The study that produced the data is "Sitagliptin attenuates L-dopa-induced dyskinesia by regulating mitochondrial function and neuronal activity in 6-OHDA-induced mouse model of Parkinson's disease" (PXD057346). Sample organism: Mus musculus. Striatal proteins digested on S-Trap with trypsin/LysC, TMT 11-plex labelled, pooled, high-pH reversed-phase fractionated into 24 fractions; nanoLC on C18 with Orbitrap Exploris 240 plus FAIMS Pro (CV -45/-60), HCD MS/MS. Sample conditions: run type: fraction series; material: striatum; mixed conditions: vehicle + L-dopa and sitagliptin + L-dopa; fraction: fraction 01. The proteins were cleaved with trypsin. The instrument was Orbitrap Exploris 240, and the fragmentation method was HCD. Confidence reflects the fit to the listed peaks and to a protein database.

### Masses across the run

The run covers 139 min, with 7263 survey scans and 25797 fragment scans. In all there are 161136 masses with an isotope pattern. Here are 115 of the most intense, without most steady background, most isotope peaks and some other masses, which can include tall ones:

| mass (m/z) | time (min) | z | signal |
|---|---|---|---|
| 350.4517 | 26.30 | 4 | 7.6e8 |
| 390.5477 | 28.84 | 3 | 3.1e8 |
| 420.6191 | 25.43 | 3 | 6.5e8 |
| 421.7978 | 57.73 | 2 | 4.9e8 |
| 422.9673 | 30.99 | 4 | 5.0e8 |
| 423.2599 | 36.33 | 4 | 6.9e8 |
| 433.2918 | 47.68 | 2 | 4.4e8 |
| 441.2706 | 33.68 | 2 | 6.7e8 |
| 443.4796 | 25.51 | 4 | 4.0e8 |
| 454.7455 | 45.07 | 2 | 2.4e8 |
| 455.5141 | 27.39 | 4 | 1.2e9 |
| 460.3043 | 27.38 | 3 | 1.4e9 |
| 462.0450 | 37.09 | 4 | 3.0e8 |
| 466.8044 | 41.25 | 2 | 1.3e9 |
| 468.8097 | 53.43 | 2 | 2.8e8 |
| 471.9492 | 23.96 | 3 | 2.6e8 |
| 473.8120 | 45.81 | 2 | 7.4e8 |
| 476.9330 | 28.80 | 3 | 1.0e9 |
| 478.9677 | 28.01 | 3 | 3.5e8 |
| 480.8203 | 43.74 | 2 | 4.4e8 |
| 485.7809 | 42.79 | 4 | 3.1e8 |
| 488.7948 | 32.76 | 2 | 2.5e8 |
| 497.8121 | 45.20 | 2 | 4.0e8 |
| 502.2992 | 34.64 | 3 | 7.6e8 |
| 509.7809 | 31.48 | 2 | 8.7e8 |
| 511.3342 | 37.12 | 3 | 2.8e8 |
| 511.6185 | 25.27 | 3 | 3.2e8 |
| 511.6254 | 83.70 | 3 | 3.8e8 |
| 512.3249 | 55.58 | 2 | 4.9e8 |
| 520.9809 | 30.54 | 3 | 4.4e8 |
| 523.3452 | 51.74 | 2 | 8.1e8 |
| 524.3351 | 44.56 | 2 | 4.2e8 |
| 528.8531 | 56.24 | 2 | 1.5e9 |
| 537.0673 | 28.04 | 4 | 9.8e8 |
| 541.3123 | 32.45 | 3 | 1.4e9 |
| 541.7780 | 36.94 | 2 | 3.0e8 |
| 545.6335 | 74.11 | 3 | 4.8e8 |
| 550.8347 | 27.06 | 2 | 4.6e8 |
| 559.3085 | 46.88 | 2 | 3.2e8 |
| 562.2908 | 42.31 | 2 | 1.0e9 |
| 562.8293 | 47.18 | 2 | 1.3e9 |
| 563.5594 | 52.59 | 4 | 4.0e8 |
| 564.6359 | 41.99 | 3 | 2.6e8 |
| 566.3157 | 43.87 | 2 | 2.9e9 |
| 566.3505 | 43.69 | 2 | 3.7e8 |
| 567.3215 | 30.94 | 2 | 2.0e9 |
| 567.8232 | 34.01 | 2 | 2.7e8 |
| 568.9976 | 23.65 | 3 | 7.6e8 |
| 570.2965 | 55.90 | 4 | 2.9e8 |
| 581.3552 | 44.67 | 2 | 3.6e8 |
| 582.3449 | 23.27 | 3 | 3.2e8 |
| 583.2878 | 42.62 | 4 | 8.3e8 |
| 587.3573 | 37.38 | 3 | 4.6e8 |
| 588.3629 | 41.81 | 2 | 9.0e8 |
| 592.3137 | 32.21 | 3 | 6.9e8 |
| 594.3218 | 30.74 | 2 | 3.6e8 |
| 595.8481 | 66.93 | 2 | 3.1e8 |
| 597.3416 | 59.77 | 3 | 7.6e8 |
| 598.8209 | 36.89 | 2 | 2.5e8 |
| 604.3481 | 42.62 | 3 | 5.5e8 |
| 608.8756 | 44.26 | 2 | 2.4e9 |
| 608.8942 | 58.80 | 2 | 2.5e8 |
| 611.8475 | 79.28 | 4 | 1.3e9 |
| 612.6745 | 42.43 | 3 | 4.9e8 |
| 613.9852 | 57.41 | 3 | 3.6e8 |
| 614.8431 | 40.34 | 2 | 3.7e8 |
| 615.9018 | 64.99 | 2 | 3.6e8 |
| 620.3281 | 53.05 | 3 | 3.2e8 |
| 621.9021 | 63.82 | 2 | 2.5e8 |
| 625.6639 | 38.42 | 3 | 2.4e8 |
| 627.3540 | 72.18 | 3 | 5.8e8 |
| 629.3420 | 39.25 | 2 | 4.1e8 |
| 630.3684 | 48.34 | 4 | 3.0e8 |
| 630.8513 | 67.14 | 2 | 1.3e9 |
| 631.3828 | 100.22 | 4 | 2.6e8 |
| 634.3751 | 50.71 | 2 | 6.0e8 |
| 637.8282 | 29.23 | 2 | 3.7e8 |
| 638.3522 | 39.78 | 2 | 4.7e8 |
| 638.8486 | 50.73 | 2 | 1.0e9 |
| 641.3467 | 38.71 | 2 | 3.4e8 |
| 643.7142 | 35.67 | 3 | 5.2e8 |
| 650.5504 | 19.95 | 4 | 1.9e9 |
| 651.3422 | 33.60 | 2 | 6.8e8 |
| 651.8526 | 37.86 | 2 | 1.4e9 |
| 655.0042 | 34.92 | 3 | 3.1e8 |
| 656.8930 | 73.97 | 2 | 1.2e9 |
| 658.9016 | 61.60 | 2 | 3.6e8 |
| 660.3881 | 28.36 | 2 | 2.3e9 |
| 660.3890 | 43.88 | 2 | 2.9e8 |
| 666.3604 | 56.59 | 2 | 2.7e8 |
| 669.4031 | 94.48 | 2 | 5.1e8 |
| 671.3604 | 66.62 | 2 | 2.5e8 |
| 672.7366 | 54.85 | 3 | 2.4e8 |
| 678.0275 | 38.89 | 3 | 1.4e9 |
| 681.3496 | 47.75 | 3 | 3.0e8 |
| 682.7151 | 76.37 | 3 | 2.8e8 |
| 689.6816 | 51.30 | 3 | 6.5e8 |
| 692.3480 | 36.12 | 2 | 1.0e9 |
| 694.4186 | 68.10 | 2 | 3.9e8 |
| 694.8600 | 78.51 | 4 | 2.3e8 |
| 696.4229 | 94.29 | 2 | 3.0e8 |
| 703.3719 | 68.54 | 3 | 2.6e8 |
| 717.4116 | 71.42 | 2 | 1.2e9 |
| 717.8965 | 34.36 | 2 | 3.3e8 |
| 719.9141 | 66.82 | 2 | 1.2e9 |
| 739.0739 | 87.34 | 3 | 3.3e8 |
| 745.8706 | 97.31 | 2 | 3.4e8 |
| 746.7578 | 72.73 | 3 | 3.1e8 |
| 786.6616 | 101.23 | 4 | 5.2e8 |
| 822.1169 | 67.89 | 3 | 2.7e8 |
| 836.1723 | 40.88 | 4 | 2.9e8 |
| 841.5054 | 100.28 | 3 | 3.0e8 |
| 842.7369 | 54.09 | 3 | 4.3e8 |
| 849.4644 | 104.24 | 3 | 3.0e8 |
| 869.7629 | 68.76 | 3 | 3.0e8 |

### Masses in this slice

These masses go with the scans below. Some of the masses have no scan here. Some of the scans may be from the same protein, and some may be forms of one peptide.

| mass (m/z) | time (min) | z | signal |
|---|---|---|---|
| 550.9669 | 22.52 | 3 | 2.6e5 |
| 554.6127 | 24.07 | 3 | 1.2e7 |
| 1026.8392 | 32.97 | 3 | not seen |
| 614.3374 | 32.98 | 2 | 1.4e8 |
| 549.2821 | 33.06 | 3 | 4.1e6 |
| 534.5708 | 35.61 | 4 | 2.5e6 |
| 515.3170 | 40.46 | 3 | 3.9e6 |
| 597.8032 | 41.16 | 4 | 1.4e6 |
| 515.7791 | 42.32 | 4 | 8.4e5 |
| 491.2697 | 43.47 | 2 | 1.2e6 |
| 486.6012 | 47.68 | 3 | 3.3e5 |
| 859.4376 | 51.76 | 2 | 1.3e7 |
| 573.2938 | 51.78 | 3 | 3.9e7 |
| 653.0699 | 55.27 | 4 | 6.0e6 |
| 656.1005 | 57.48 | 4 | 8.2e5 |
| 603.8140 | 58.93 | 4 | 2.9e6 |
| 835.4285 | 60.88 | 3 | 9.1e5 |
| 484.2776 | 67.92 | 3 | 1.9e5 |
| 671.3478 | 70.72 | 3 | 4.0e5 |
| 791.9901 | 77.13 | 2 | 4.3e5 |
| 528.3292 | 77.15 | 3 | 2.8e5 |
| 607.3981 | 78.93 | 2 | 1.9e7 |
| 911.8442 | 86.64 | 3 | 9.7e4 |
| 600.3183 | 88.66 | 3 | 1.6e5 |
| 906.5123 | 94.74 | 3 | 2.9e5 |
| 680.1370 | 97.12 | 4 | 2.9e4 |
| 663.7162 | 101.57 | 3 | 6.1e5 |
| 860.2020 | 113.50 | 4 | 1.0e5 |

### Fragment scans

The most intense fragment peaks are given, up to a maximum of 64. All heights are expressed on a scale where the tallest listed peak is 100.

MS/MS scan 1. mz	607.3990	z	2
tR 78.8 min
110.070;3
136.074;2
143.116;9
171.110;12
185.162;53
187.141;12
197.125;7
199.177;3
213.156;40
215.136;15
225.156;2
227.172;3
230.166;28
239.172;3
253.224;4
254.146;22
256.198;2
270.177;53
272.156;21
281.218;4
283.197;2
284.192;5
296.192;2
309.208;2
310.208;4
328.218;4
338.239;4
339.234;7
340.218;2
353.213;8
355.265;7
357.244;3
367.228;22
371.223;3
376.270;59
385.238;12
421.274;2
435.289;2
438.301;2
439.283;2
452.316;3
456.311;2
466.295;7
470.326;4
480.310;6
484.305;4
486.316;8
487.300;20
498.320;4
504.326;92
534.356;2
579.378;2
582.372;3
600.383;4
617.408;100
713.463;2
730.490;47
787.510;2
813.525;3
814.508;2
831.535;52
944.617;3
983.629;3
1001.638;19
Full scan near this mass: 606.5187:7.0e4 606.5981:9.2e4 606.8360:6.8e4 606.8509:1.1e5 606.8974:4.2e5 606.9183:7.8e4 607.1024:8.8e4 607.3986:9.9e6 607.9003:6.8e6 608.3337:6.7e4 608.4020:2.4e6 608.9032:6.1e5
Call: VLGLTLLQK(tmt) (secure)
From: Lactoylglutathione lyase (Glo1, Q9CPU0)
Identified fragments: 143.116 is int. LG-CO, 171.110 is int. LG, 185.162 is a2, 187.141 is int. LT-CO, 197.125 is int. LT-H2O, 199.177 is int. LL-CO, 213.156 is b2, 215.136 is int. LT, 227.172 is int. LL, 230.166 is whole tag, 254.146 is int. GLT-H2O, 270.177 is b3, 272.156 is int. GLT, 284.192 is int. LGL, 310.208 is int. LTL-H2O, 328.218 is int. LTL, 376.270 is y1, 385.238 is int. LGLT, 456.311 is a5, 466.295 is b5-H2O, 484.305 is b5, 486.316 is y2-H2O, 487.300 is y2-NH3, 504.326 is y2, 579.378 is b6-H2O, 600.383 is y3-NH3, 617.408 is y3, 713.463 is y4-NH3, 730.490 is y4, 813.525 is y5-H2O, 814.508 is y5-NH3, 831.535 is y5, 944.617 is y6, 983.629 is y7-H2O, 1001.638 is y7

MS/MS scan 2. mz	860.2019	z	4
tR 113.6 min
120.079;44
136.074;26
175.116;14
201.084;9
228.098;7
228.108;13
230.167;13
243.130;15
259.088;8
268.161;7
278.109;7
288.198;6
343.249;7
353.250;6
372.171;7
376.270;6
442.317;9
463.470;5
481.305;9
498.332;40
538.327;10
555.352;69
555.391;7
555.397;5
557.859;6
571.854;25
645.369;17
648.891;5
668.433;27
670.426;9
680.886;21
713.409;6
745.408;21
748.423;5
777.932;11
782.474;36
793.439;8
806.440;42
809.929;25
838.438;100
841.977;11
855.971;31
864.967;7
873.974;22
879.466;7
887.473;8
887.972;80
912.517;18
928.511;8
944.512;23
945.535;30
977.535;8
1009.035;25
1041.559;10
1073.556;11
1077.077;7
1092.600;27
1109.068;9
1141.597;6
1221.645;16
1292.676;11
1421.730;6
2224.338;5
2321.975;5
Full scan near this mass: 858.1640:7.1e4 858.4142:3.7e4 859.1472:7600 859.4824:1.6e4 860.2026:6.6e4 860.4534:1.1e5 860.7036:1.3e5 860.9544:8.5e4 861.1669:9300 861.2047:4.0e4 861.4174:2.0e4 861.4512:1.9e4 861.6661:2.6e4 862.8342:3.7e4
Call: (tmt)-LVLDK(tmt)DM(ox)AEEGVLEEAEFYNIGPLIR (secure)
From: Potassium channel tetramerisation domain containing 17 (Kctd17, E0CYQ0)
Identified fragments: 120.079 is immonium F, 136.074 is immonium Y, 175.116 is y1, 201.084 is int. AE, 230.167 is whole tag, 243.130 is int. LE, 259.088 is int. EE, 268.161 is int. IGP, 278.109 is int. YN, 288.198 is y2, 343.249 is b1, 372.171 is int. LEE, 442.317 is b2, 481.305 is y4-NH3, 498.332 is y4, 538.327 is y5-NH3, 555.352 is y5, 555.397 is b3, 571.854 is b6²⁺, 645.369 is b7²⁺, 668.433 is y6, 670.426 is b4, 680.886 is b8²⁺, 745.408 is b9²⁺, 782.474 is y7, 809.929 is b10²⁺, 838.438 is b11²⁺, 879.466 is b12-NH3²⁺, 887.972 is b12²⁺, 928.511 is y8-NH3, 944.512 is b13²⁺, 945.535 is y8, 1009.035 is b14²⁺, 1073.556 is b15²⁺, 1092.600 is y9, 1109.068 is b16²⁺, 1221.645 is y10, 1292.676 is y11, 1421.730 is y12

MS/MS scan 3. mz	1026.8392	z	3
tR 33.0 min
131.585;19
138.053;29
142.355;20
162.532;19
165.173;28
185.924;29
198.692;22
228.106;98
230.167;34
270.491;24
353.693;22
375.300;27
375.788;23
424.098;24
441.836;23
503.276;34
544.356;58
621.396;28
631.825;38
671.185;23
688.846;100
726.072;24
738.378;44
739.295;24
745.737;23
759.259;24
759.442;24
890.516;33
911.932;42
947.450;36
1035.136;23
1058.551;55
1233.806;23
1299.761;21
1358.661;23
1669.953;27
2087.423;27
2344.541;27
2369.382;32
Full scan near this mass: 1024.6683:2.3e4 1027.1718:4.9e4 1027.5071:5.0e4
Call: (tmt)-SK(tmt)TDDQENVSSDGAQPSDGASPAK(tmt) (probable)
From: Nuclear prelamin A recognition factor (Narf, Q9CYQ7)
Identified fragments: 230.167 is whole tag, 503.276 is b5²⁺, 544.356 is y3, 631.825 is b7²⁺, 688.846 is b8²⁺, 738.378 is b9²⁺, 759.442 is y6, 890.516 is b4, 1058.551 is y9, 1358.661 is b8-H2O

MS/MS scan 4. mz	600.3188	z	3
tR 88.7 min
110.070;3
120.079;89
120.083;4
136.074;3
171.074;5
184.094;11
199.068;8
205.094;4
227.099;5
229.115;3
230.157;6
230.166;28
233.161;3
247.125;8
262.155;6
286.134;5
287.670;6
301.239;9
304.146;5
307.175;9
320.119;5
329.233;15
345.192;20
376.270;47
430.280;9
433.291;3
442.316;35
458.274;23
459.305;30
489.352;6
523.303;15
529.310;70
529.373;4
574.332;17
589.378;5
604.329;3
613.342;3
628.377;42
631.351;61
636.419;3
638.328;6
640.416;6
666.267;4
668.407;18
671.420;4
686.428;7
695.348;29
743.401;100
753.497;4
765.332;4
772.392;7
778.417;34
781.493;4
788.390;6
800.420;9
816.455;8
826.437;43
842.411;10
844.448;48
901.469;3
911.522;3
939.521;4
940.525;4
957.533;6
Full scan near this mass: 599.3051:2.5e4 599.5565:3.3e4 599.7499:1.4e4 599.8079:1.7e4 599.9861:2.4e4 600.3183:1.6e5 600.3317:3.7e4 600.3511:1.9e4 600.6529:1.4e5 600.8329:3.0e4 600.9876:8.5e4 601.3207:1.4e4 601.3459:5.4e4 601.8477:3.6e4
Call: (tmt)-DIAVDTLFGDM(ox)K(tmt) (secure)
From: Nuclear prelamin A recognition factor (Narf, Q9CYQ7)
Identified fragments: 120.079 is immonium F, 205.094 is int. FG, 230.157 is y2-CH4SO²⁺, 230.166 is whole tag, 262.155 is y2²⁺, 286.134 is int. AVD, 320.119 is int. FGD, 345.192 is b1, 376.270 is y1, 430.280 is a2, 458.274 is b2, 459.305 is y2-CH4SO, 523.303 is y2, 529.310 is b3, 574.332 is y3-CH4SO, 628.377 is b4, 631.351 is y4-CH4SO, 638.328 is y3, 695.348 is y4, 743.401 is b5, 778.417 is y5-CH4SO, 816.455 is a6, 826.437 is b6-H2O, 842.411 is y5, 844.448 is b6, 939.521 is b7-H2O, 940.525 is b7-H2O 13C, 957.533 is b7

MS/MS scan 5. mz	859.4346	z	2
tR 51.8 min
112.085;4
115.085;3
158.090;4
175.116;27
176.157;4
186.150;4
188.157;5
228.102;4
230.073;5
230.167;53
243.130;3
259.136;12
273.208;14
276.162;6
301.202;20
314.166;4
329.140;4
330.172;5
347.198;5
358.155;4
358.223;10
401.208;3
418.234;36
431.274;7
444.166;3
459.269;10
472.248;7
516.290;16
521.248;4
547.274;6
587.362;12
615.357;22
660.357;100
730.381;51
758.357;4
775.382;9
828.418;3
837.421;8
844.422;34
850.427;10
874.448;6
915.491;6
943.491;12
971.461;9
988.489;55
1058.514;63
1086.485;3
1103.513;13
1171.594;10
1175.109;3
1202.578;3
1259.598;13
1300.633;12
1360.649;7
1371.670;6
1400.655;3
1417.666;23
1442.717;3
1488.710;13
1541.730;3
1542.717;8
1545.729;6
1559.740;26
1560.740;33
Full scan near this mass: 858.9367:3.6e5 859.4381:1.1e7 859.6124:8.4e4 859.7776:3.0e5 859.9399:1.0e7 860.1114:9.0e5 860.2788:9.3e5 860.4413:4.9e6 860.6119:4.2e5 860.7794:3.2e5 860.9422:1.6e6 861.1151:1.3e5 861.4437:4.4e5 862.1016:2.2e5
Call: (tmt)-AGTGVDNVDLEAATR (secure)
From: D-3-phosphoglycerate dehydrogenase (Phgdh, Q61753)
Identified fragments: 112.085 is immonium R-NH3, 158.090 is y1-NH3, 175.116 is y1, 230.073 is int. DN, 230.167 is whole tag, 243.130 is int. LE, 259.136 is y2-NH3, 273.208 is a1, 276.162 is y2, 301.202 is b1, 314.166 is int. LEA, 329.140 is int. VDN, 330.172 is y3-NH3, 347.198 is y3, 358.155 is int. DLE, 358.223 is b2, 401.208 is y4-NH3, 418.234 is y4, 431.274 is a3, 444.166 is int. DNVD, 459.269 is b3, 516.290 is b4, 547.274 is y5, 587.362 is a5, 615.357 is b5, 660.357 is y6, 730.381 is b6, 758.357 is y7-NH3, 775.382 is y7, 844.422 is b7, 850.427 is parent-H2O²⁺, 874.448 is y8, 915.491 is a8, 943.491 is b8, 971.461 is y9-NH3, 988.489 is y9, 1058.514 is b9, 1086.485 is y10-NH3, 1103.513 is y10, 1171.594 is b10, 1202.578 is y11, 1259.598 is y12, 1300.633 is b11, 1360.649 is y13, 1371.670 is b12, 1417.666 is y14, 1442.717 is b13

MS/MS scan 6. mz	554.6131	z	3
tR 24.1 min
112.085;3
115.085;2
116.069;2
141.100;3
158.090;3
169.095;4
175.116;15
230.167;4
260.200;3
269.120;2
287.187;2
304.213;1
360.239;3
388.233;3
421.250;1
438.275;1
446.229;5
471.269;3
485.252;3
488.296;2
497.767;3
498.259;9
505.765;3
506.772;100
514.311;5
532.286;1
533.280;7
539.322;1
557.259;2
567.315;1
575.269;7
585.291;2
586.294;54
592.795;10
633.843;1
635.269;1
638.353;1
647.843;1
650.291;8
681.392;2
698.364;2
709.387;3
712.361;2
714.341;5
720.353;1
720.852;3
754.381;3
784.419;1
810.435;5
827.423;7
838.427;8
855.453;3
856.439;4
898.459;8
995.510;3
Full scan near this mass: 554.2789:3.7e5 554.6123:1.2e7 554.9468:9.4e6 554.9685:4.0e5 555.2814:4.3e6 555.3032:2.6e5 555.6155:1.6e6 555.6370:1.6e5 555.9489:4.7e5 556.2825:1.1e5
Call: (tmt)-GTM(ox)DPALREAAER (secure)
From: Importin-7 (Ipo7, Q9EPL8)
Identified fragments: 112.085 is immonium R-NH3, 141.100 is int. PA-CO, 158.090 is y1-NH3, 169.095 is int. PA, 175.116 is y1, 230.167 is whole tag, 287.187 is b1, 360.239 is a2, 388.233 is b2, 438.275 is int. PALR, 446.229 is y4, 471.269 is b3-CH4SO, 497.767 is y9-H2O²⁺, 498.259 is y9-NH3²⁺, 506.772 is y9²⁺, 533.280 is parent-CH4SO³⁺, 557.259 is y5-H2O, 567.315 is int. PALRE, 575.269 is y5, 586.294 is b4-CH4SO, 638.353 is int. PALREA, 650.291 is b4, 714.341 is y6-NH3, 754.381 is b6-CH4SO, 827.423 is y7-NH3, 898.459 is y8-NH3, 995.510 is y9-NH3

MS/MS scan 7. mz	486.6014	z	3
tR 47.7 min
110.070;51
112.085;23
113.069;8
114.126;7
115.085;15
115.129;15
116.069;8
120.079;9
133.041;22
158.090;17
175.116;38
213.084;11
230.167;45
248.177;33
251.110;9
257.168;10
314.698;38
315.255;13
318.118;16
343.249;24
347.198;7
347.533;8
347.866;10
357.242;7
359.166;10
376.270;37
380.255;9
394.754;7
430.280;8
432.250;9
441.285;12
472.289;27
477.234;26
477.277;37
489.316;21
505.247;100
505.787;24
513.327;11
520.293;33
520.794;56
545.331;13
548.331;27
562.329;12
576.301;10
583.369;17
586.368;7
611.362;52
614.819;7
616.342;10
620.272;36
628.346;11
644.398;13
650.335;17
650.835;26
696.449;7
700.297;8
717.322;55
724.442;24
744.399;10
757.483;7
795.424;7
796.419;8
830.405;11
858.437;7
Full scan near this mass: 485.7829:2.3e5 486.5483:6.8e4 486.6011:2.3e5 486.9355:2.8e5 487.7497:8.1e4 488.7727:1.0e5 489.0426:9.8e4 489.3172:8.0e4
Call: (tmt)-LERLPDGLC(cam)R (secure)
From: Leucine rich repeat containing 10B (Lrrc10b, G3XA50)
Identified fragments: 112.085 is immonium R-NH3, 133.041 is immonium C(cam), 158.090 is y1-NH3, 175.116 is y1, 213.084 is int. PD, 230.167 is whole tag, 314.698 is b3²⁺, 315.255 is a1, 318.118 is y2-NH3, 343.249 is b1, 359.166 is y6²⁺, 472.289 is b2, 477.277 is b6²⁺, 505.247 is y4, 505.787 is b7²⁺, 562.329 is b8²⁺, 611.362 is b3-NH3, 620.272 is y5, 700.297 is y6-NH3, 717.322 is y6, 724.442 is b4-NH3, 830.405 is y7

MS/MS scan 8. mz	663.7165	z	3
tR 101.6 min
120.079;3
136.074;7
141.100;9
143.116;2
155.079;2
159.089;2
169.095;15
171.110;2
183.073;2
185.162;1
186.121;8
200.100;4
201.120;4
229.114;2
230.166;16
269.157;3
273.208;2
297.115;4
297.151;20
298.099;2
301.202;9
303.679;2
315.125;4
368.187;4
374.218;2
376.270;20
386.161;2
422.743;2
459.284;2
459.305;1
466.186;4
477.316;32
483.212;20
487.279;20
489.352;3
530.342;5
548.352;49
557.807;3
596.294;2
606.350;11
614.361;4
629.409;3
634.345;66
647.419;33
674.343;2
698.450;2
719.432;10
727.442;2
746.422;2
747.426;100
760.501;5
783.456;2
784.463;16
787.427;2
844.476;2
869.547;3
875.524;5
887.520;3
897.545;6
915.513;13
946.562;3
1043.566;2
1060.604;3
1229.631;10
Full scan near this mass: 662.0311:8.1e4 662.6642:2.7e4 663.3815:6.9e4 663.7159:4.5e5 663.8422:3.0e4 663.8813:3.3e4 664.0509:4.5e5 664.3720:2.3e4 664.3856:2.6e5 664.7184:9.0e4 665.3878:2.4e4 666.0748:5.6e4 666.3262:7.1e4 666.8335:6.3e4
Call: (tmt)-AWFLPAQADIVATK(tmt) (secure)
From: Amino acid transporter heavy chain SLC3A2 (Slc3a2, P10852)
Identified fragments: 120.079 is immonium F, 141.100 is int. PA-CO, 143.116 is int. VA-CO, 159.089 is immonium W, 169.095 is int. PA, 171.110 is int. VA, 200.100 is int. AQ, 201.120 is int. DI-CO, 229.114 is int. DI, 230.166 is whole tag, 273.208 is a1, 297.151 is int. PAQ, 301.202 is b1, 315.125 is int. QAD, 368.187 is int. PAQA, 376.270 is y1, 386.161 is int. AQAD, 459.284 is a2, 459.305 is y2-H2O, 477.316 is y2, 483.212 is int. PAQAD, 487.279 is b2, 530.342 is y3-H2O, 548.352 is y3, 596.294 is int. PAQADI, 606.350 is a3, 629.409 is y4-H2O, 634.345 is b3, 647.419 is y4, 719.432 is a4, 747.426 is b4, 760.501 is y5, 844.476 is b5, 875.524 is y6, 887.520 is a6, 915.513 is b6, 946.562 is y7, 1043.566 is b7, 1229.631 is b9

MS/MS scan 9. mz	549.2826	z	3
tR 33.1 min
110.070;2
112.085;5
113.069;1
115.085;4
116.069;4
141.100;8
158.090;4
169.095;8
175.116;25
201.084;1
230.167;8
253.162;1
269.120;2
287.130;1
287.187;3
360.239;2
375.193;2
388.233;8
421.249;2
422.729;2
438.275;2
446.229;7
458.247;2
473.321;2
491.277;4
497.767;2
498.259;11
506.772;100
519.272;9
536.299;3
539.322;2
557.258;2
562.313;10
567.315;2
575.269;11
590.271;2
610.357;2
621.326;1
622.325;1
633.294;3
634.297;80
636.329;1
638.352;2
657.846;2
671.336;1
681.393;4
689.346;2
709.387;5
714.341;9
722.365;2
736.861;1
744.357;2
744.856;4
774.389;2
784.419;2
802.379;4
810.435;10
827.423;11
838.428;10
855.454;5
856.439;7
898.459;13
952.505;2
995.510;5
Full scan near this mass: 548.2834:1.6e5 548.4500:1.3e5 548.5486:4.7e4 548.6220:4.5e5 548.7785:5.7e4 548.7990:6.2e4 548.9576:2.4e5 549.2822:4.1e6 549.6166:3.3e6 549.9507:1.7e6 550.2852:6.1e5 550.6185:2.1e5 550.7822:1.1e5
Compared with scan 6, the neutral mass is about 15.99 Da lighter. The peaks in common include scan 6's b1, b2, y1, y4, y5 and y9²⁺. Moved by the same mass: that scan's b4 to 634.297.
Call: (tmt)-GTMDPALREAAER (secure)
From: Importin-7 (Ipo7, Q9EPL8)
Identified fragments: 112.085 is immonium R-NH3, 141.100 is int. PA-CO, 158.090 is y1-NH3, 169.095 is int. PA, 175.116 is y1, 201.084 is int. EA, 230.167 is whole tag, 287.130 is y2-NH3, 287.187 is b1, 360.239 is a2, 375.193 is y3, 388.233 is b2, 422.729 is y7²⁺, 438.275 is int. PALR, 446.229 is y4, 458.247 is y8²⁺, 491.277 is a3, 497.767 is y9-H2O²⁺, 498.259 is y9-NH3²⁺, 506.772 is y9²⁺, 519.272 is b3, 557.258 is y5-H2O, 567.315 is int. PALRE, 575.269 is y5, 634.297 is b4, 636.329 is b10²⁺, 638.352 is int. PALREA, 714.341 is y6-NH3, 774.389 is a6, 802.379 is b6, 827.423 is y7-NH3, 898.459 is y8-NH3, 995.510 is y9-NH3

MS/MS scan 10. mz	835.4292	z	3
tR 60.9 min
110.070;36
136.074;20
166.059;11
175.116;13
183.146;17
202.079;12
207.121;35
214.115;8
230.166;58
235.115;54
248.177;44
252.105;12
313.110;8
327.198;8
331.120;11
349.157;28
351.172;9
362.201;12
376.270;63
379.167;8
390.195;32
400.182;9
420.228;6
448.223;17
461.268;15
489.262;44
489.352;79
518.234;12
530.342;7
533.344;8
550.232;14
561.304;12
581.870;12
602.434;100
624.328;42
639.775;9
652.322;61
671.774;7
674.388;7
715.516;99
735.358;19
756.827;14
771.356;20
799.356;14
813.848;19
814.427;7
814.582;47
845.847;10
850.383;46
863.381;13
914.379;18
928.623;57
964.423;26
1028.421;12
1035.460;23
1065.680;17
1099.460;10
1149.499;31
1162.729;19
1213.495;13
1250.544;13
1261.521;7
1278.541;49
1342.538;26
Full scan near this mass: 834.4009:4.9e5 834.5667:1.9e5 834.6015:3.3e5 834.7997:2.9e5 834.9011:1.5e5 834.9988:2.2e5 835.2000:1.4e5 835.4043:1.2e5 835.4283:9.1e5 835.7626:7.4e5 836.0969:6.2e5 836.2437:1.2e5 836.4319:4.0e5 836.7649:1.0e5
Call: (tmt)-C(cam)VYM(ox)DNANEPHNVIILK(tmt) (secure)
From: Zinc finger ZZ-type and EF-hand domain-containing protein 1 (Zzef1, Q5SSH7)
Identified fragments: 110.070 is immonium H, 136.074 is immonium Y, 207.121 is int. PH-CO, 214.115 is int. NV, 230.166 is whole tag, 235.115 is int. PH, 252.105 is int. HN, 327.198 is int. NVI, 349.157 is int. PHN, 351.172 is int. HNV, 362.201 is a1, 376.270 is y1, 390.195 is b1, 448.223 is int. PHNV, 461.268 is a2, 489.262 is b2, 489.352 is y2, 533.344 is y7²⁺, 561.304 is int. PHNVI, 581.870 is y8²⁺, 602.434 is y3, 624.328 is a3, 652.322 is b3, 674.388 is int. PHNVII, 715.516 is y4, 735.358 is b4-CH4SO, 771.356 is a4, 799.356 is b4, 814.582 is y5, 845.847 is b12²⁺, 850.383 is b5-CH4SO, 914.379 is b5, 928.623 is y6, 964.423 is b6-CH4SO, 1028.421 is b6, 1035.460 is b7-CH4SO, 1065.680 is y7, 1099.460 is b7, 1149.499 is b8-CH4SO, 1162.729 is y8, 1213.495 is b8, 1278.541 is b9-CH4SO, 1342.538 is b9

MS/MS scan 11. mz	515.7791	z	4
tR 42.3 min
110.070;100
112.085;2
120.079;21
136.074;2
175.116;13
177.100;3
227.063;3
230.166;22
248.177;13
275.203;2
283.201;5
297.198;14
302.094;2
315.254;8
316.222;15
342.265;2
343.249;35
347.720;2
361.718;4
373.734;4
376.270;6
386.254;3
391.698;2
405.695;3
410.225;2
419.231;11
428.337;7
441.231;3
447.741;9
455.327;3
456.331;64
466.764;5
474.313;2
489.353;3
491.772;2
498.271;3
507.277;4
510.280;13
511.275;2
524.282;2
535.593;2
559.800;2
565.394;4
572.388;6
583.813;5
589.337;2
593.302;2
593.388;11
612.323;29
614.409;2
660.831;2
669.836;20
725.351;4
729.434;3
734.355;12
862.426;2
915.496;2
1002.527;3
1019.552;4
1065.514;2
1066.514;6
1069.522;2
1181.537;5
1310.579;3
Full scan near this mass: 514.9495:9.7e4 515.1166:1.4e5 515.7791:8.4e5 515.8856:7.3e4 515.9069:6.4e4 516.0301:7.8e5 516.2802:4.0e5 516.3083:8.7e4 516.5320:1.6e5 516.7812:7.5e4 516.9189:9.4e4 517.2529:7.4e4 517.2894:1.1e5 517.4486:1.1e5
Call: no peptide assigned

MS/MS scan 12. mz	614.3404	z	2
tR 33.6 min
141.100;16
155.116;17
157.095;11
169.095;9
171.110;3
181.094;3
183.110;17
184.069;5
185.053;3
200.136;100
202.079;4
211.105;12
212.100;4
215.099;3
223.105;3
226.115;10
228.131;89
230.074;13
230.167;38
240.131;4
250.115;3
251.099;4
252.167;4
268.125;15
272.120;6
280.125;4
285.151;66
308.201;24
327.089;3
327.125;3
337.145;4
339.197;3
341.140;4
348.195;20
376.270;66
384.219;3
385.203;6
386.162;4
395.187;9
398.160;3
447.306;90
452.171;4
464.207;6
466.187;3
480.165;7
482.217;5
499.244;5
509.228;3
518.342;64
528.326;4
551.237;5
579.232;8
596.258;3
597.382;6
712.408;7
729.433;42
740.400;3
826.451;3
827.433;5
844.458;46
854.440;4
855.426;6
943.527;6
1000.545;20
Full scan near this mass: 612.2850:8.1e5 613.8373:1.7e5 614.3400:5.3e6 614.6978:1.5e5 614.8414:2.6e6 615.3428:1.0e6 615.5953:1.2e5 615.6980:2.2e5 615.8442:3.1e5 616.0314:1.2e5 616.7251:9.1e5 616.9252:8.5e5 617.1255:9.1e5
Call: NIGVDNPAAK(tmt) (secure)
From: T-complex protein 1 subunit beta (Cct2, P80314)
Identified fragments: 141.100 is int. PA-CO, 157.095 is int. GV, 169.095 is int. PA, 171.110 is int. IG, 200.136 is a2, 202.079 is int. DN-CO, 211.105 is b2-NH3, 212.100 is int. NP, 215.099 is int. VD, 228.131 is b2, 230.074 is int. DN, 230.167 is whole tag, 240.131 is int. PAA, 268.125 is b3-NH3, 272.120 is int. GVD, 285.151 is b3, 327.125 is int. DNP, 376.270 is y1, 384.219 is b4, 385.203 is int. IGVD, 386.162 is int. GVDN, 398.160 is int. DNPA, 447.306 is y2, 482.217 is b5-NH3, 499.244 is b5, 518.342 is y3, 596.258 is b6-NH3, 597.382 is y4-H2O, 712.408 is y5-NH3, 729.433 is y5, 826.451 is y6-H2O, 827.433 is y6-NH3, 844.458 is y6, 943.527 is y7, 1000.545 is y8

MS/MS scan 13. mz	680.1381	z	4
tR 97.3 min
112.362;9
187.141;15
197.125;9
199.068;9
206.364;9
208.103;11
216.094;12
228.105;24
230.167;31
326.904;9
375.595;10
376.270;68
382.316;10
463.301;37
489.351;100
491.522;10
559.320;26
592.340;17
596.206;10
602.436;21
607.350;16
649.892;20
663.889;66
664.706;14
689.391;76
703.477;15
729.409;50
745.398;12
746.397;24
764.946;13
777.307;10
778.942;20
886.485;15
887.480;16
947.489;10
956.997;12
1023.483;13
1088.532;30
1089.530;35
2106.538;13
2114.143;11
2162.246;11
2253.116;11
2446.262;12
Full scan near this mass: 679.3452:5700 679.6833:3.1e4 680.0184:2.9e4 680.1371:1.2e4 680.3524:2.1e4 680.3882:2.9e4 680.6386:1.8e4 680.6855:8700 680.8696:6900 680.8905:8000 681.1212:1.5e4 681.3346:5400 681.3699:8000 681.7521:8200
Call: (tmt)-ILLSSGRDAALMVTNDGATILK(tmt) (probable)
From: T-complex protein 1 subunit beta (Cct2, P80314)
Identified fragments: 230.167 is whole tag, 376.270 is y1, 489.351 is y2, 602.436 is y3, 607.350 is b10²⁺, 663.889 is b11²⁺, 703.477 is y4, 729.409 is b12²⁺, 778.942 is b13²⁺, 886.485 is b15²⁺

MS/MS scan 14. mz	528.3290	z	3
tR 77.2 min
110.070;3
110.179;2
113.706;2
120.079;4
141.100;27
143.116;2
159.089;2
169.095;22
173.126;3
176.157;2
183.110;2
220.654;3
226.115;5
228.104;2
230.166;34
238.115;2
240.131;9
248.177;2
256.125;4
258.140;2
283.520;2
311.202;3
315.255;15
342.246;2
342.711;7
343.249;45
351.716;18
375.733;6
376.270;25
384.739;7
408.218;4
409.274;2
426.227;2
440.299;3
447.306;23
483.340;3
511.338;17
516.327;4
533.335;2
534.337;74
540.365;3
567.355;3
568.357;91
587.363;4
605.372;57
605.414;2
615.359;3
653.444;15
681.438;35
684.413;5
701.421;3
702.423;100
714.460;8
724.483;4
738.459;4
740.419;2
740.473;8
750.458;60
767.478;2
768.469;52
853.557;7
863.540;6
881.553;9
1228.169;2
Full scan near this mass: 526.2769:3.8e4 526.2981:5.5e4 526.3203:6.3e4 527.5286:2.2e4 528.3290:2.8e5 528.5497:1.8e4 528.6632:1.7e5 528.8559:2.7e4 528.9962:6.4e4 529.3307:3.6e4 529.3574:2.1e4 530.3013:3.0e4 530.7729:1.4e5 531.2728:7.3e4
Call: (tmt)-LPAGISLPASAK(tmt) (secure)
From: Amino acid transporter heavy chain SLC3A2 (Slc3a2, P10852)
Identified fragments: 141.100 is int. PA-CO, 169.095 is int. PA, 226.115 is int. PAG, 230.166 is whole tag, 238.115 is int. PAS-H2O, 240.131 is int. GIS-H2O, 256.125 is int. PAS, 258.140 is int. GIS, 315.255 is a1, 342.711 is y5-H2O²⁺, 343.249 is b1, 351.716 is y5²⁺, 376.270 is y1, 426.227 is int. PAGIS, 440.299 is b2, 447.306 is y2, 483.340 is a3, 511.338 is b3, 516.327 is y3-H2O, 534.337 is y3, 540.365 is a4, 568.357 is b4, 587.363 is y4-H2O, 605.372 is y4, 653.444 is a5, 681.438 is b5, 684.413 is y5-H2O, 702.423 is y5, 740.473 is a6, 750.458 is b6-H2O, 768.469 is b6, 853.557 is a7, 863.540 is b7-H2O, 881.553 is b7

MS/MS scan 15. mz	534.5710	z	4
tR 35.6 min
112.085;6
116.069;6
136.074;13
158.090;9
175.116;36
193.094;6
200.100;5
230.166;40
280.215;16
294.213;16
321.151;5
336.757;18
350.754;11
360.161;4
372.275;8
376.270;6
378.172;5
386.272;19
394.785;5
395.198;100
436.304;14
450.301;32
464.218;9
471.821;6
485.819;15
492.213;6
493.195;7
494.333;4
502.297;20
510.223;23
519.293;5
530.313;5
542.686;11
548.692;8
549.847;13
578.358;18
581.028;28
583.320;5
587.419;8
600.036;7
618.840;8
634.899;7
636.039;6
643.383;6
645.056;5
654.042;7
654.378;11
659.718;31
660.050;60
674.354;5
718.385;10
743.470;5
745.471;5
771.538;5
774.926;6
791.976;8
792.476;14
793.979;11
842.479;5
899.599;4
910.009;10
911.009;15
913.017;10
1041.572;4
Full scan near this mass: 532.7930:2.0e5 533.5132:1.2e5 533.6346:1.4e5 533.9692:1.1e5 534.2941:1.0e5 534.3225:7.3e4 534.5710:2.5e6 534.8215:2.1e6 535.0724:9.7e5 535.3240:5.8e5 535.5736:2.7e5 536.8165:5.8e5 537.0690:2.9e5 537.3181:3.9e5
Call: (tmt)-K(tmt)IAQAQGLK(tmt)DGYR (secure)
From: Adenosine 5'-monophosphoramidase HINT2 (Hint2, Q9D0S9)
Identified fragments: 112.085 is immonium R-NH3, 136.074 is immonium Y, 158.090 is y1-NH3, 175.116 is y1, 200.100 is int. AQ, 230.166 is whole tag, 294.213 is b1²⁺, 321.151 is y2-NH3, 350.754 is b2²⁺, 378.172 is y3-NH3, 386.272 is b3²⁺, 395.198 is y3, 450.301 is b4²⁺, 485.819 is b5²⁺, 492.213 is y4-H2O, 493.195 is y4-NH3, 510.223 is y4, 519.293 is y7²⁺, 530.313 is parent-NH3⁴⁺, 542.686 is b9³⁺, 549.847 is b6²⁺, 578.358 is b7²⁺, 581.028 is b10³⁺, 583.320 is y8²⁺, 587.419 is b1, 600.036 is b11³⁺, 618.840 is y9²⁺, 634.899 is b8²⁺, 674.354 is y10-NH3²⁺, 718.385 is y11²⁺, 771.538 is b3, 774.926 is y12²⁺, 899.599 is b4

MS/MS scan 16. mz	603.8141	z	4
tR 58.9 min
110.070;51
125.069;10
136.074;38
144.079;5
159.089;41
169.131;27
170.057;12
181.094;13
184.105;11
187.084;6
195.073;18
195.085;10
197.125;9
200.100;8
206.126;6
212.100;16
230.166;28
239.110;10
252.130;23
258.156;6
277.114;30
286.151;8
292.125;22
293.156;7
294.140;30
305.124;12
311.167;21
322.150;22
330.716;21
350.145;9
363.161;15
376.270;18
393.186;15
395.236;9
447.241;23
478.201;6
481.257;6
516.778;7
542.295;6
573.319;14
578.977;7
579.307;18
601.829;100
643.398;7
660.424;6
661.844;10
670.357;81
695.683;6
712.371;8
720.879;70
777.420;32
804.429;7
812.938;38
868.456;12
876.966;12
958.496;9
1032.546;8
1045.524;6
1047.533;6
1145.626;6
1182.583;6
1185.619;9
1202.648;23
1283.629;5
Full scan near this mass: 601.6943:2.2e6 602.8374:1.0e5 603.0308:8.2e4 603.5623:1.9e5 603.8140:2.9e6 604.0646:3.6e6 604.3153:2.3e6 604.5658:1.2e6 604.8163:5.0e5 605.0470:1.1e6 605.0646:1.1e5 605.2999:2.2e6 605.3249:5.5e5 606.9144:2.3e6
Call: NPVWYQALTHGLNEEQRK(tmt) (secure)
From: Importin-7 (Ipo7, Q9EPL8)
Identified fragments: 110.070 is immonium H, 136.074 is immonium Y, 159.089 is immonium W, 169.131 is int. PV-CO, 184.105 is a2, 195.073 is b2-NH3, 195.085 is int. HG, 197.125 is int. PV, 200.100 is int. QA, 212.100 is b2, 230.166 is whole tag, 239.110 is int. TH, 258.156 is int. VW-CO, 286.151 is int. VW, 292.125 is int. YQ, 293.156 is b3-H2O, 294.140 is b3-NH3, 311.167 is b3, 322.150 is int. WY-CO, 330.716 is y3²⁺, 350.145 is int. WY, 363.161 is int. YQA, 376.270 is y1, 395.236 is y4²⁺, 447.241 is y9³⁺, 478.201 is int. WYQ, 516.778 is y6²⁺, 542.295 is y12³⁺, 573.319 is y7²⁺, 601.829 is y8²⁺, 643.398 is y3-NH3, 660.424 is y3, 661.844 is y9-NH3²⁺, 670.357 is y9²⁺, 712.371 is y10-NH3²⁺, 720.879 is y10²⁺, 777.420 is y11²⁺, 804.429 is y12-NH3²⁺, 812.938 is y12²⁺, 868.456 is y13-NH3²⁺, 876.966 is y13²⁺, 958.496 is y14²⁺, 1032.546 is y6, 1145.626 is y7, 1185.619 is y8-NH3, 1202.648 is y8

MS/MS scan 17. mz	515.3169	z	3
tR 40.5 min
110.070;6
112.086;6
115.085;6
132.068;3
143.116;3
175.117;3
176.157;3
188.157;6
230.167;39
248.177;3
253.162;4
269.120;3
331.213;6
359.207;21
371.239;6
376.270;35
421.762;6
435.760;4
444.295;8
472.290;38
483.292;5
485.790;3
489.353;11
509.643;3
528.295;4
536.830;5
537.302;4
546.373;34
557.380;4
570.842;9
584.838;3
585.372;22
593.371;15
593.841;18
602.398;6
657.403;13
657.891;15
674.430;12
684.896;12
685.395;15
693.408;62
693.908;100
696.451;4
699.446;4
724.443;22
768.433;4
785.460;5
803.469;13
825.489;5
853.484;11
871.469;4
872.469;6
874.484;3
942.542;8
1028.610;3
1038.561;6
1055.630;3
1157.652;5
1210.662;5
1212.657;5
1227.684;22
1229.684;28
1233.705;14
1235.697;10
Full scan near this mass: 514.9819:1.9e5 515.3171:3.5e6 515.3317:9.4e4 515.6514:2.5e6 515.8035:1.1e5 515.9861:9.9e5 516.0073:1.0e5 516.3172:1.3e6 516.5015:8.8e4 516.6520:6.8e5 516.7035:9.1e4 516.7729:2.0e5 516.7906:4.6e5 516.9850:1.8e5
Call: (tmt)-EIIREQGLK(tmt) (secure)
From: Tricarboxylate transport protein, mitochondrial (Slc25a1, Q8JZU2)
Identified fragments: 112.086 is immonium R-NH3, 230.167 is whole tag, 331.213 is a1, 359.207 is b1, 371.239 is b4²⁺, 376.270 is y1, 435.760 is b5²⁺, 444.295 is a2, 472.290 is b2, 489.353 is y2, 509.643 is parent-NH3³⁺, 528.295 is b7²⁺, 536.830 is y7²⁺, 546.373 is y3, 557.380 is a3, 584.838 is b8²⁺, 585.372 is b3, 593.371 is y8²⁺, 657.403 is y4-NH3, 674.430 is y4, 724.443 is b4-NH3, 785.460 is y5-H2O, 803.469 is y5, 853.484 is b5-NH3, 942.542 is y6-NH3, 1038.561 is b7-NH3, 1055.630 is y7-NH3

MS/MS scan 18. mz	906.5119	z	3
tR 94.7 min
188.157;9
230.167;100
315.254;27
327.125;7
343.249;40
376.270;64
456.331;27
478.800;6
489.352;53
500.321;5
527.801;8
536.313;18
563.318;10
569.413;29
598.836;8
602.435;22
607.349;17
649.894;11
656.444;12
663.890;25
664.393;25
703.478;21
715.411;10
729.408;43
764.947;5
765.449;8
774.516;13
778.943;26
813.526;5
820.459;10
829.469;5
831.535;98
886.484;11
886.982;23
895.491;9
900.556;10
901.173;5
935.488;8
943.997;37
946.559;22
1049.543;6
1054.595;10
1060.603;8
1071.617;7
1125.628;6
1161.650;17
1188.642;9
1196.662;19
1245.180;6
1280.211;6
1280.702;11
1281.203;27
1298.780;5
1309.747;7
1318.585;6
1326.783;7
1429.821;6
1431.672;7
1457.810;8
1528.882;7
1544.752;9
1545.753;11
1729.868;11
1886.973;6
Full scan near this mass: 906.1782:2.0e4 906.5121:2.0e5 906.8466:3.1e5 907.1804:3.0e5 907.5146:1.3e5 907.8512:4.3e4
Same neutral mass as scan 13, in a different charge state, but 3 min earlier. The peaks in common include that scan's b11²⁺, b12²⁺, b13²⁺, b15²⁺, y1, y2, y3 and y4.
Call: (tmt)-ILLSSGRDAALMVTNDGATILK(tmt) (secure)
From: T-complex protein 1 subunit beta (Cct2, P80314)
Identified fragments: 230.167 is whole tag, 315.254 is a1, 343.249 is b1, 376.270 is y1, 456.331 is b2, 478.800 is b7²⁺, 489.352 is y2, 527.801 is b8-NH3²⁺, 536.313 is b8²⁺, 563.318 is b9-NH3²⁺, 569.413 is b3, 598.836 is b10-NH3²⁺, 602.435 is y3, 607.349 is b10²⁺, 656.444 is b4, 663.890 is b11²⁺, 664.393 is b11²⁺ 13C, 703.478 is y4, 729.408 is b12²⁺, 774.516 is y5, 778.943 is b13²⁺, 813.526 is y6-H2O, 820.459 is b14-H2O²⁺, 829.469 is b14²⁺, 831.535 is y6, 886.484 is b15²⁺, 886.982 is b15²⁺ 13C, 935.488 is b16-NH3²⁺, 943.997 is b16²⁺, 946.559 is y7, 1049.543 is b19-H2O²⁺, 1054.595 is b8-NH3, 1060.603 is y8, 1071.617 is b8, 1125.628 is b9-NH3, 1161.650 is y9, 1196.662 is b10-NH3, 1298.780 is a11, 1309.747 is b11-NH3, 1326.783 is b11, 1429.821 is a12, 1457.810 is b12

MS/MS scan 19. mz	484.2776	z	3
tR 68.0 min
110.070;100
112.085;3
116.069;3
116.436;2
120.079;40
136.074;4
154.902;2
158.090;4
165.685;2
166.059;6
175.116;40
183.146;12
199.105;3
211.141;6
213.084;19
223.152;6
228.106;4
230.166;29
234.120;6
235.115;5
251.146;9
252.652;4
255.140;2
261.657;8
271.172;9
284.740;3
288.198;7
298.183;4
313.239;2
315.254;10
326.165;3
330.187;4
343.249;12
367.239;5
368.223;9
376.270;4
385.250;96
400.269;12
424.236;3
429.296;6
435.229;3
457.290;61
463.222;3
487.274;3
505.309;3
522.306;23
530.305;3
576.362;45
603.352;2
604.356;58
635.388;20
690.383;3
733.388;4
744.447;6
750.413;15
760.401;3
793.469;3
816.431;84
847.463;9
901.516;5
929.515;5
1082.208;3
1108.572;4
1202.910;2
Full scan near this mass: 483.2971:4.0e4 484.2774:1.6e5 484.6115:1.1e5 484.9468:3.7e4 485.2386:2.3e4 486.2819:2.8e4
Call: (tmt)-LGGFPDLHPLR (secure)
From: Leucine rich repeat containing 10B (Lrrc10b, G3XA50)
Identified fragments: 110.070 is immonium H, 112.085 is immonium R-NH3, 120.079 is immonium F, 158.090 is y1-NH3, 175.116 is y1, 183.146 is int. PL-CO, 211.141 is int. PL, 213.084 is int. PD, 223.152 is int. LH-CO, 230.166 is whole tag, 235.115 is int. HP, 251.146 is int. LH, 261.657 is y4²⁺, 271.172 is y2-NH3, 288.198 is y2, 315.254 is a1, 326.165 is int. PDL, 343.249 is b1, 367.239 is y3-H2O, 368.223 is y3-NH3, 385.250 is y3, 400.269 is b2, 424.236 is y7²⁺, 429.296 is a3, 457.290 is b3, 463.222 is int. PDLH, 522.306 is y4, 576.362 is a4, 604.356 is b4, 635.388 is y5, 733.388 is y6-NH3, 750.413 is y6, 816.431 is b6, 847.463 is y7, 901.516 is a7, 929.515 is b7, 1108.572 is y10

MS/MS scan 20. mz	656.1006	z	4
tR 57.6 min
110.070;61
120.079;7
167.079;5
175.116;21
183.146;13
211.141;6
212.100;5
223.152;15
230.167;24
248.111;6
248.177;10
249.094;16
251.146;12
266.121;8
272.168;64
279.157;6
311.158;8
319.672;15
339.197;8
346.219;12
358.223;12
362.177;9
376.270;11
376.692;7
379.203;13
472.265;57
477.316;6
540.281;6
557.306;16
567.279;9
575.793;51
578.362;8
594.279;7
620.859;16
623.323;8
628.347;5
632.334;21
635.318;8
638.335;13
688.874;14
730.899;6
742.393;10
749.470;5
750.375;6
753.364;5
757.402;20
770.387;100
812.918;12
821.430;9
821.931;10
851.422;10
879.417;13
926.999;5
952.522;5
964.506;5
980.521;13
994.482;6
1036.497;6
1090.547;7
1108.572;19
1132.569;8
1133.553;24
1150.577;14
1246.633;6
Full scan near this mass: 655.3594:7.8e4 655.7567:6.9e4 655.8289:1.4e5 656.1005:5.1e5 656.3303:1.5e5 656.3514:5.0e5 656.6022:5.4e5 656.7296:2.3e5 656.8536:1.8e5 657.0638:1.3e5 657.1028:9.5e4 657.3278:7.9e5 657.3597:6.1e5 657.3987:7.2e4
Call: (tmt)-QNPSNPLQHIIPGPNLDREPR (secure)
From: Protein GOLM2 (Golm2, Q6P2L7)
Identified fragments: 110.070 is immonium H, 175.116 is y1, 183.146 is int. PL-CO, 211.141 is int. PL, 212.100 is int. NP, 223.152 is int. HI-CO, 230.167 is whole tag, 251.146 is int. HI, 266.121 is int. QH, 272.168 is y2, 279.157 is y4²⁺, 339.197 is int. PLQ, 358.223 is b1, 379.203 is int. LQH, 472.265 is b2, 540.281 is y4-NH3, 557.306 is y4, 567.279 is y10-NH3²⁺, 575.793 is y10²⁺, 594.279 is int. PGPNLD, 623.323 is b9²⁺, 632.334 is y11²⁺, 638.335 is b4-H2O, 688.874 is y12²⁺, 742.393 is a5, 753.364 is b5-NH3, 757.402 is y13²⁺, 770.387 is b5, 812.918 is y14-NH3²⁺, 821.430 is y14²⁺, 821.931 is y14²⁺ 13C, 952.522 is a7, 980.521 is b7, 1036.497 is y9-NH3, 1108.572 is b8, 1132.569 is y10-H2O, 1133.553 is y10-NH3, 1150.577 is y10, 1246.633 is y11-NH3

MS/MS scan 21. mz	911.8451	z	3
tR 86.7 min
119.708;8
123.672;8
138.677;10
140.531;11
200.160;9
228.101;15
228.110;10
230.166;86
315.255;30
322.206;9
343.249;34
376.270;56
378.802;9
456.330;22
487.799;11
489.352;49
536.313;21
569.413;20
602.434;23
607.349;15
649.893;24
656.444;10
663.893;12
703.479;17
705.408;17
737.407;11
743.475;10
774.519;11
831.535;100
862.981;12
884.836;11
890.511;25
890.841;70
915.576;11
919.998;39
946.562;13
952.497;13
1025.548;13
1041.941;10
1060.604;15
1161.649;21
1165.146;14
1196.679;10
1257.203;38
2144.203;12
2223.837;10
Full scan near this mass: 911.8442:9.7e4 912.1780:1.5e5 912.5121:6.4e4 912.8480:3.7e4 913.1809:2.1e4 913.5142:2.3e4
Compared with scan 13, this peptide measures about 15.99 Da heavier. Recurring here: that scan's b10²⁺, b11²⁺, y1, y2, y3 and y4. Moved by the same mass, divided by the ion's charge: scan 13's b12²⁺ to 737.407.
Call: (tmt)-ILLSSGRDAALM(ox)VTNDGATILK(tmt) (secure)
From: T-complex protein 1 subunit beta (Cct2, P80314)
Identified fragments: 230.166 is whole tag, 315.255 is a1, 343.249 is b1, 376.270 is y1, 456.330 is b2, 489.352 is y2, 536.313 is b8²⁺, 569.413 is b3, 602.434 is y3, 607.349 is b10²⁺, 656.444 is b4, 663.893 is b11²⁺, 703.479 is y4, 737.407 is b12²⁺, 743.475 is b5, 774.519 is y5, 831.535 is y6, 890.511 is parent-CH4SO³⁺, 890.841 is parent-CH4SO³⁺ 13C, 946.562 is y7, 1060.604 is y8, 1161.649 is y9

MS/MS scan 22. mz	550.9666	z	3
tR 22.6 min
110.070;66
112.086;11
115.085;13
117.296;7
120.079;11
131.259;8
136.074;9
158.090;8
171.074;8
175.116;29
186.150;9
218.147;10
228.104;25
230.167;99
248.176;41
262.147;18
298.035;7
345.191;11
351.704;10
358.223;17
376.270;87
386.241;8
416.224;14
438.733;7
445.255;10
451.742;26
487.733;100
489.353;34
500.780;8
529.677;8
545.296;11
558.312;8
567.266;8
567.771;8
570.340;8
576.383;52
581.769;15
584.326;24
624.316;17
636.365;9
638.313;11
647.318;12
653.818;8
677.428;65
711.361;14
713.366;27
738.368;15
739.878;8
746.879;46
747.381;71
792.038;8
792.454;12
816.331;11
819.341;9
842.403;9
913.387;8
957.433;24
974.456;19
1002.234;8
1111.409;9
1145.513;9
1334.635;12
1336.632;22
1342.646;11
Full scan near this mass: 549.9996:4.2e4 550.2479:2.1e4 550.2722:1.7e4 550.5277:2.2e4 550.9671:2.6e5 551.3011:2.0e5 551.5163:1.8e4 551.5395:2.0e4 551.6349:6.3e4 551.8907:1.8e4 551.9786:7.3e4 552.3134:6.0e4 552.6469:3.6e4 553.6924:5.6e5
Call: (tmt)-QSREEDTSLK(tmt) (secure)
From: Amino acid transporter heavy chain SLC3A2 (Slc3a2, P10852)
Identified fragments: 112.086 is immonium R-NH3, 230.167 is whole tag, 358.223 is b1, 376.270 is y1, 445.255 is b2, 487.733 is b6²⁺, 489.353 is y2, 545.296 is parent-NH3³⁺, 576.383 is y3, 581.769 is b8²⁺, 584.326 is b3-NH3, 638.313 is b9²⁺, 677.428 is y4, 713.366 is b4-NH3, 792.454 is y5, 842.403 is b5-NH3, 957.433 is b6-NH3, 974.456 is b6, 1145.513 is b8-NH3

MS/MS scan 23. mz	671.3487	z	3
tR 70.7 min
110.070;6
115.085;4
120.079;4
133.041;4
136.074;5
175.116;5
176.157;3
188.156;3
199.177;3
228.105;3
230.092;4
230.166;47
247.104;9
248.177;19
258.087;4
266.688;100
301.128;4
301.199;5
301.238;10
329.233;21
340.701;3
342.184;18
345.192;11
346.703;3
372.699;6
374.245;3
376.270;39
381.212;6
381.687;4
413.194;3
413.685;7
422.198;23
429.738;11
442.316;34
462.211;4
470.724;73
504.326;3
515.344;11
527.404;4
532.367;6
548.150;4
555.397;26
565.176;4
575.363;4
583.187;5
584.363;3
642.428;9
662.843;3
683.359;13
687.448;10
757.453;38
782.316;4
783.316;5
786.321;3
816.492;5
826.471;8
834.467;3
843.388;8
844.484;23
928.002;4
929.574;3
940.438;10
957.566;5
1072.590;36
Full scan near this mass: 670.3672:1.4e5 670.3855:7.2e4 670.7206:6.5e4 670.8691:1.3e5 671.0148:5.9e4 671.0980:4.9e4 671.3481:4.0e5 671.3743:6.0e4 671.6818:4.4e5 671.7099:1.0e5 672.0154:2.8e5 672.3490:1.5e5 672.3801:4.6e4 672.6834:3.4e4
Call: (tmt)-VLISDSLDPC(cam)C(triox)RK(tmt) (probable)
From: D-3-phosphoglycerate dehydrogenase (Phgdh, Q61753)
Identified fragments: 133.041 is immonium C(cam), 230.092 is int. PC(cam)-CO, 230.166 is whole tag, 258.087 is int. PC(cam), 266.688 is y2²⁺, 301.238 is a1, 329.233 is b1, 342.184 is y3²⁺, 376.270 is y1, 413.194 is int. SLDP, 413.685 is y4-NH3²⁺, 422.198 is y4²⁺, 442.316 is b2, 462.211 is y5-NH3²⁺, 470.724 is y5²⁺, 515.344 is y2-NH3, 527.404 is a3, 532.367 is y2, 555.397 is b3, 565.176 is int. PC(cam)C(triox)R, 642.428 is b4, 683.359 is y3, 757.453 is b5, 816.492 is a6, 826.471 is b6-H2O, 843.388 is y4, 844.484 is b6, 929.574 is a7, 940.438 is y5, 957.566 is b7, 1072.590 is b8

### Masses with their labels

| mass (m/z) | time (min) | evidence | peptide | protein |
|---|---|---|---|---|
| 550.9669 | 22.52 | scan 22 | (tmt)-QSREEDTSLK(tmt) | Slc3a2 |
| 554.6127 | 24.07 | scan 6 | (tmt)-GTM(ox)DPALREAAER | Ipo7 |
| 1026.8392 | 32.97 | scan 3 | (tmt)-SK(tmt)TDDQENVSSDGAQPSDGASPAK(tmt) | Narf |
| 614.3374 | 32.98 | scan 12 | NIGVDNPAAK(tmt) | Cct2 |
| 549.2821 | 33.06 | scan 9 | (tmt)-GTMDPALREAAER | Ipo7 |
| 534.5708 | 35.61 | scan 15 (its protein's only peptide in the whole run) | (tmt)-K(tmt)IAQAQGLK(tmt)DGYR | Hint2 (rests on one peptide) |
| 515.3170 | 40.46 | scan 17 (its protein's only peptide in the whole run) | (tmt)-EIIREQGLK(tmt) | Slc25a1 (rests on one peptide) |
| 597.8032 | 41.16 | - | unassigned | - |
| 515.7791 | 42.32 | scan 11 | unassigned | - |
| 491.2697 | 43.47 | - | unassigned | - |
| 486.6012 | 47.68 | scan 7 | (tmt)-LERLPDGLC(cam)R | Lrrc10b |
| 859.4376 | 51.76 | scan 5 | (tmt)-AGTGVDNVDLEAATR | Phgdh |
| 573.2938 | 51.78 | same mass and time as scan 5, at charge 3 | (tmt)-AGTGVDNVDLEAATR | Phgdh |
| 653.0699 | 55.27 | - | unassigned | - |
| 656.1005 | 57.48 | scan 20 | (tmt)-QNPSNPLQHIIPGPNLDREPR | Golm2 |
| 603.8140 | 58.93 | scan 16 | NPVWYQALTHGLNEEQRK(tmt) | Ipo7 |
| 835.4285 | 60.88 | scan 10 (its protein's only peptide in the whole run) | (tmt)-C(cam)VYM(ox)DNANEPHNVIILK(tmt) | Zzef1 (rests on one peptide) |
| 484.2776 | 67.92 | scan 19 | (tmt)-LGGFPDLHPLR | Lrrc10b |
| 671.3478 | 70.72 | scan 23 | (tmt)-VLISDSLDPC(cam)C(triox)RK(tmt) | Phgdh |
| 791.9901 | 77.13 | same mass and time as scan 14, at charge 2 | (tmt)-LPAGISLPASAK(tmt) | Slc3a2 |
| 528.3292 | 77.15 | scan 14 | (tmt)-LPAGISLPASAK(tmt) | Slc3a2 |
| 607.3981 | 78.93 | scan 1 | VLGLTLLQK(tmt) | Glo1 |
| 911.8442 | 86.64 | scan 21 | (tmt)-ILLSSGRDAALM(ox)VTNDGATILK(tmt) | Cct2 |
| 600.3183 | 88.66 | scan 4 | (tmt)-DIAVDTLFGDM(ox)K(tmt) | Narf |
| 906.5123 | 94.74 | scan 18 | (tmt)-ILLSSGRDAALMVTNDGATILK(tmt) | Cct2 |
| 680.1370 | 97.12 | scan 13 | (tmt)-ILLSSGRDAALMVTNDGATILK(tmt) | Cct2 |
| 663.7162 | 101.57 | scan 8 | (tmt)-AWFLPAQADIVATK(tmt) | Slc3a2 |
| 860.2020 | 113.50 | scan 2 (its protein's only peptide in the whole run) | (tmt)-LVLDK(tmt)DM(ox)AEEGVLEEAEFYNIGPLIR | Kctd17 (rests on one peptide) |

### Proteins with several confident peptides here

- Scans 3 and 4: 2 peptides of Nuclear prelamin A recognition factor (Narf, Q9CYQ7). These scans cover residues 15-38 and 278-289 of its 462 residues.
- Scans 5 and 23: 2 peptides of D-3-phosphoglycerate dehydrogenase (Phgdh, Q61753). These scans cover residues 9-21 and 76-90 of its 533 residues.
- Scans 6, 9 and 16: 2 peptides of Importin-7 (Ipo7, Q9EPL8). These scans cover residues 12-24 and 973-990 of its 1038 residues.
- Scans 7 and 19: 2 peptides of Leucine rich repeat containing 10B (Lrrc10b, G3XA50). These scans cover residues 79-88 and 194-204 of its 292 residues.
- Scans 8, 14 and 22: 3 peptides of Amino acid transporter heavy chain SLC3A2 (Slc3a2, P10852). These scans cover residues 210-223, 476-487 and 497-506 of its 526 residues.
- Scans 12, 13, 18 and 21: 2 peptides of T-complex protein 1 subunit beta (Cct2, P80314). These scans cover residues 51-82 of its 535 residues.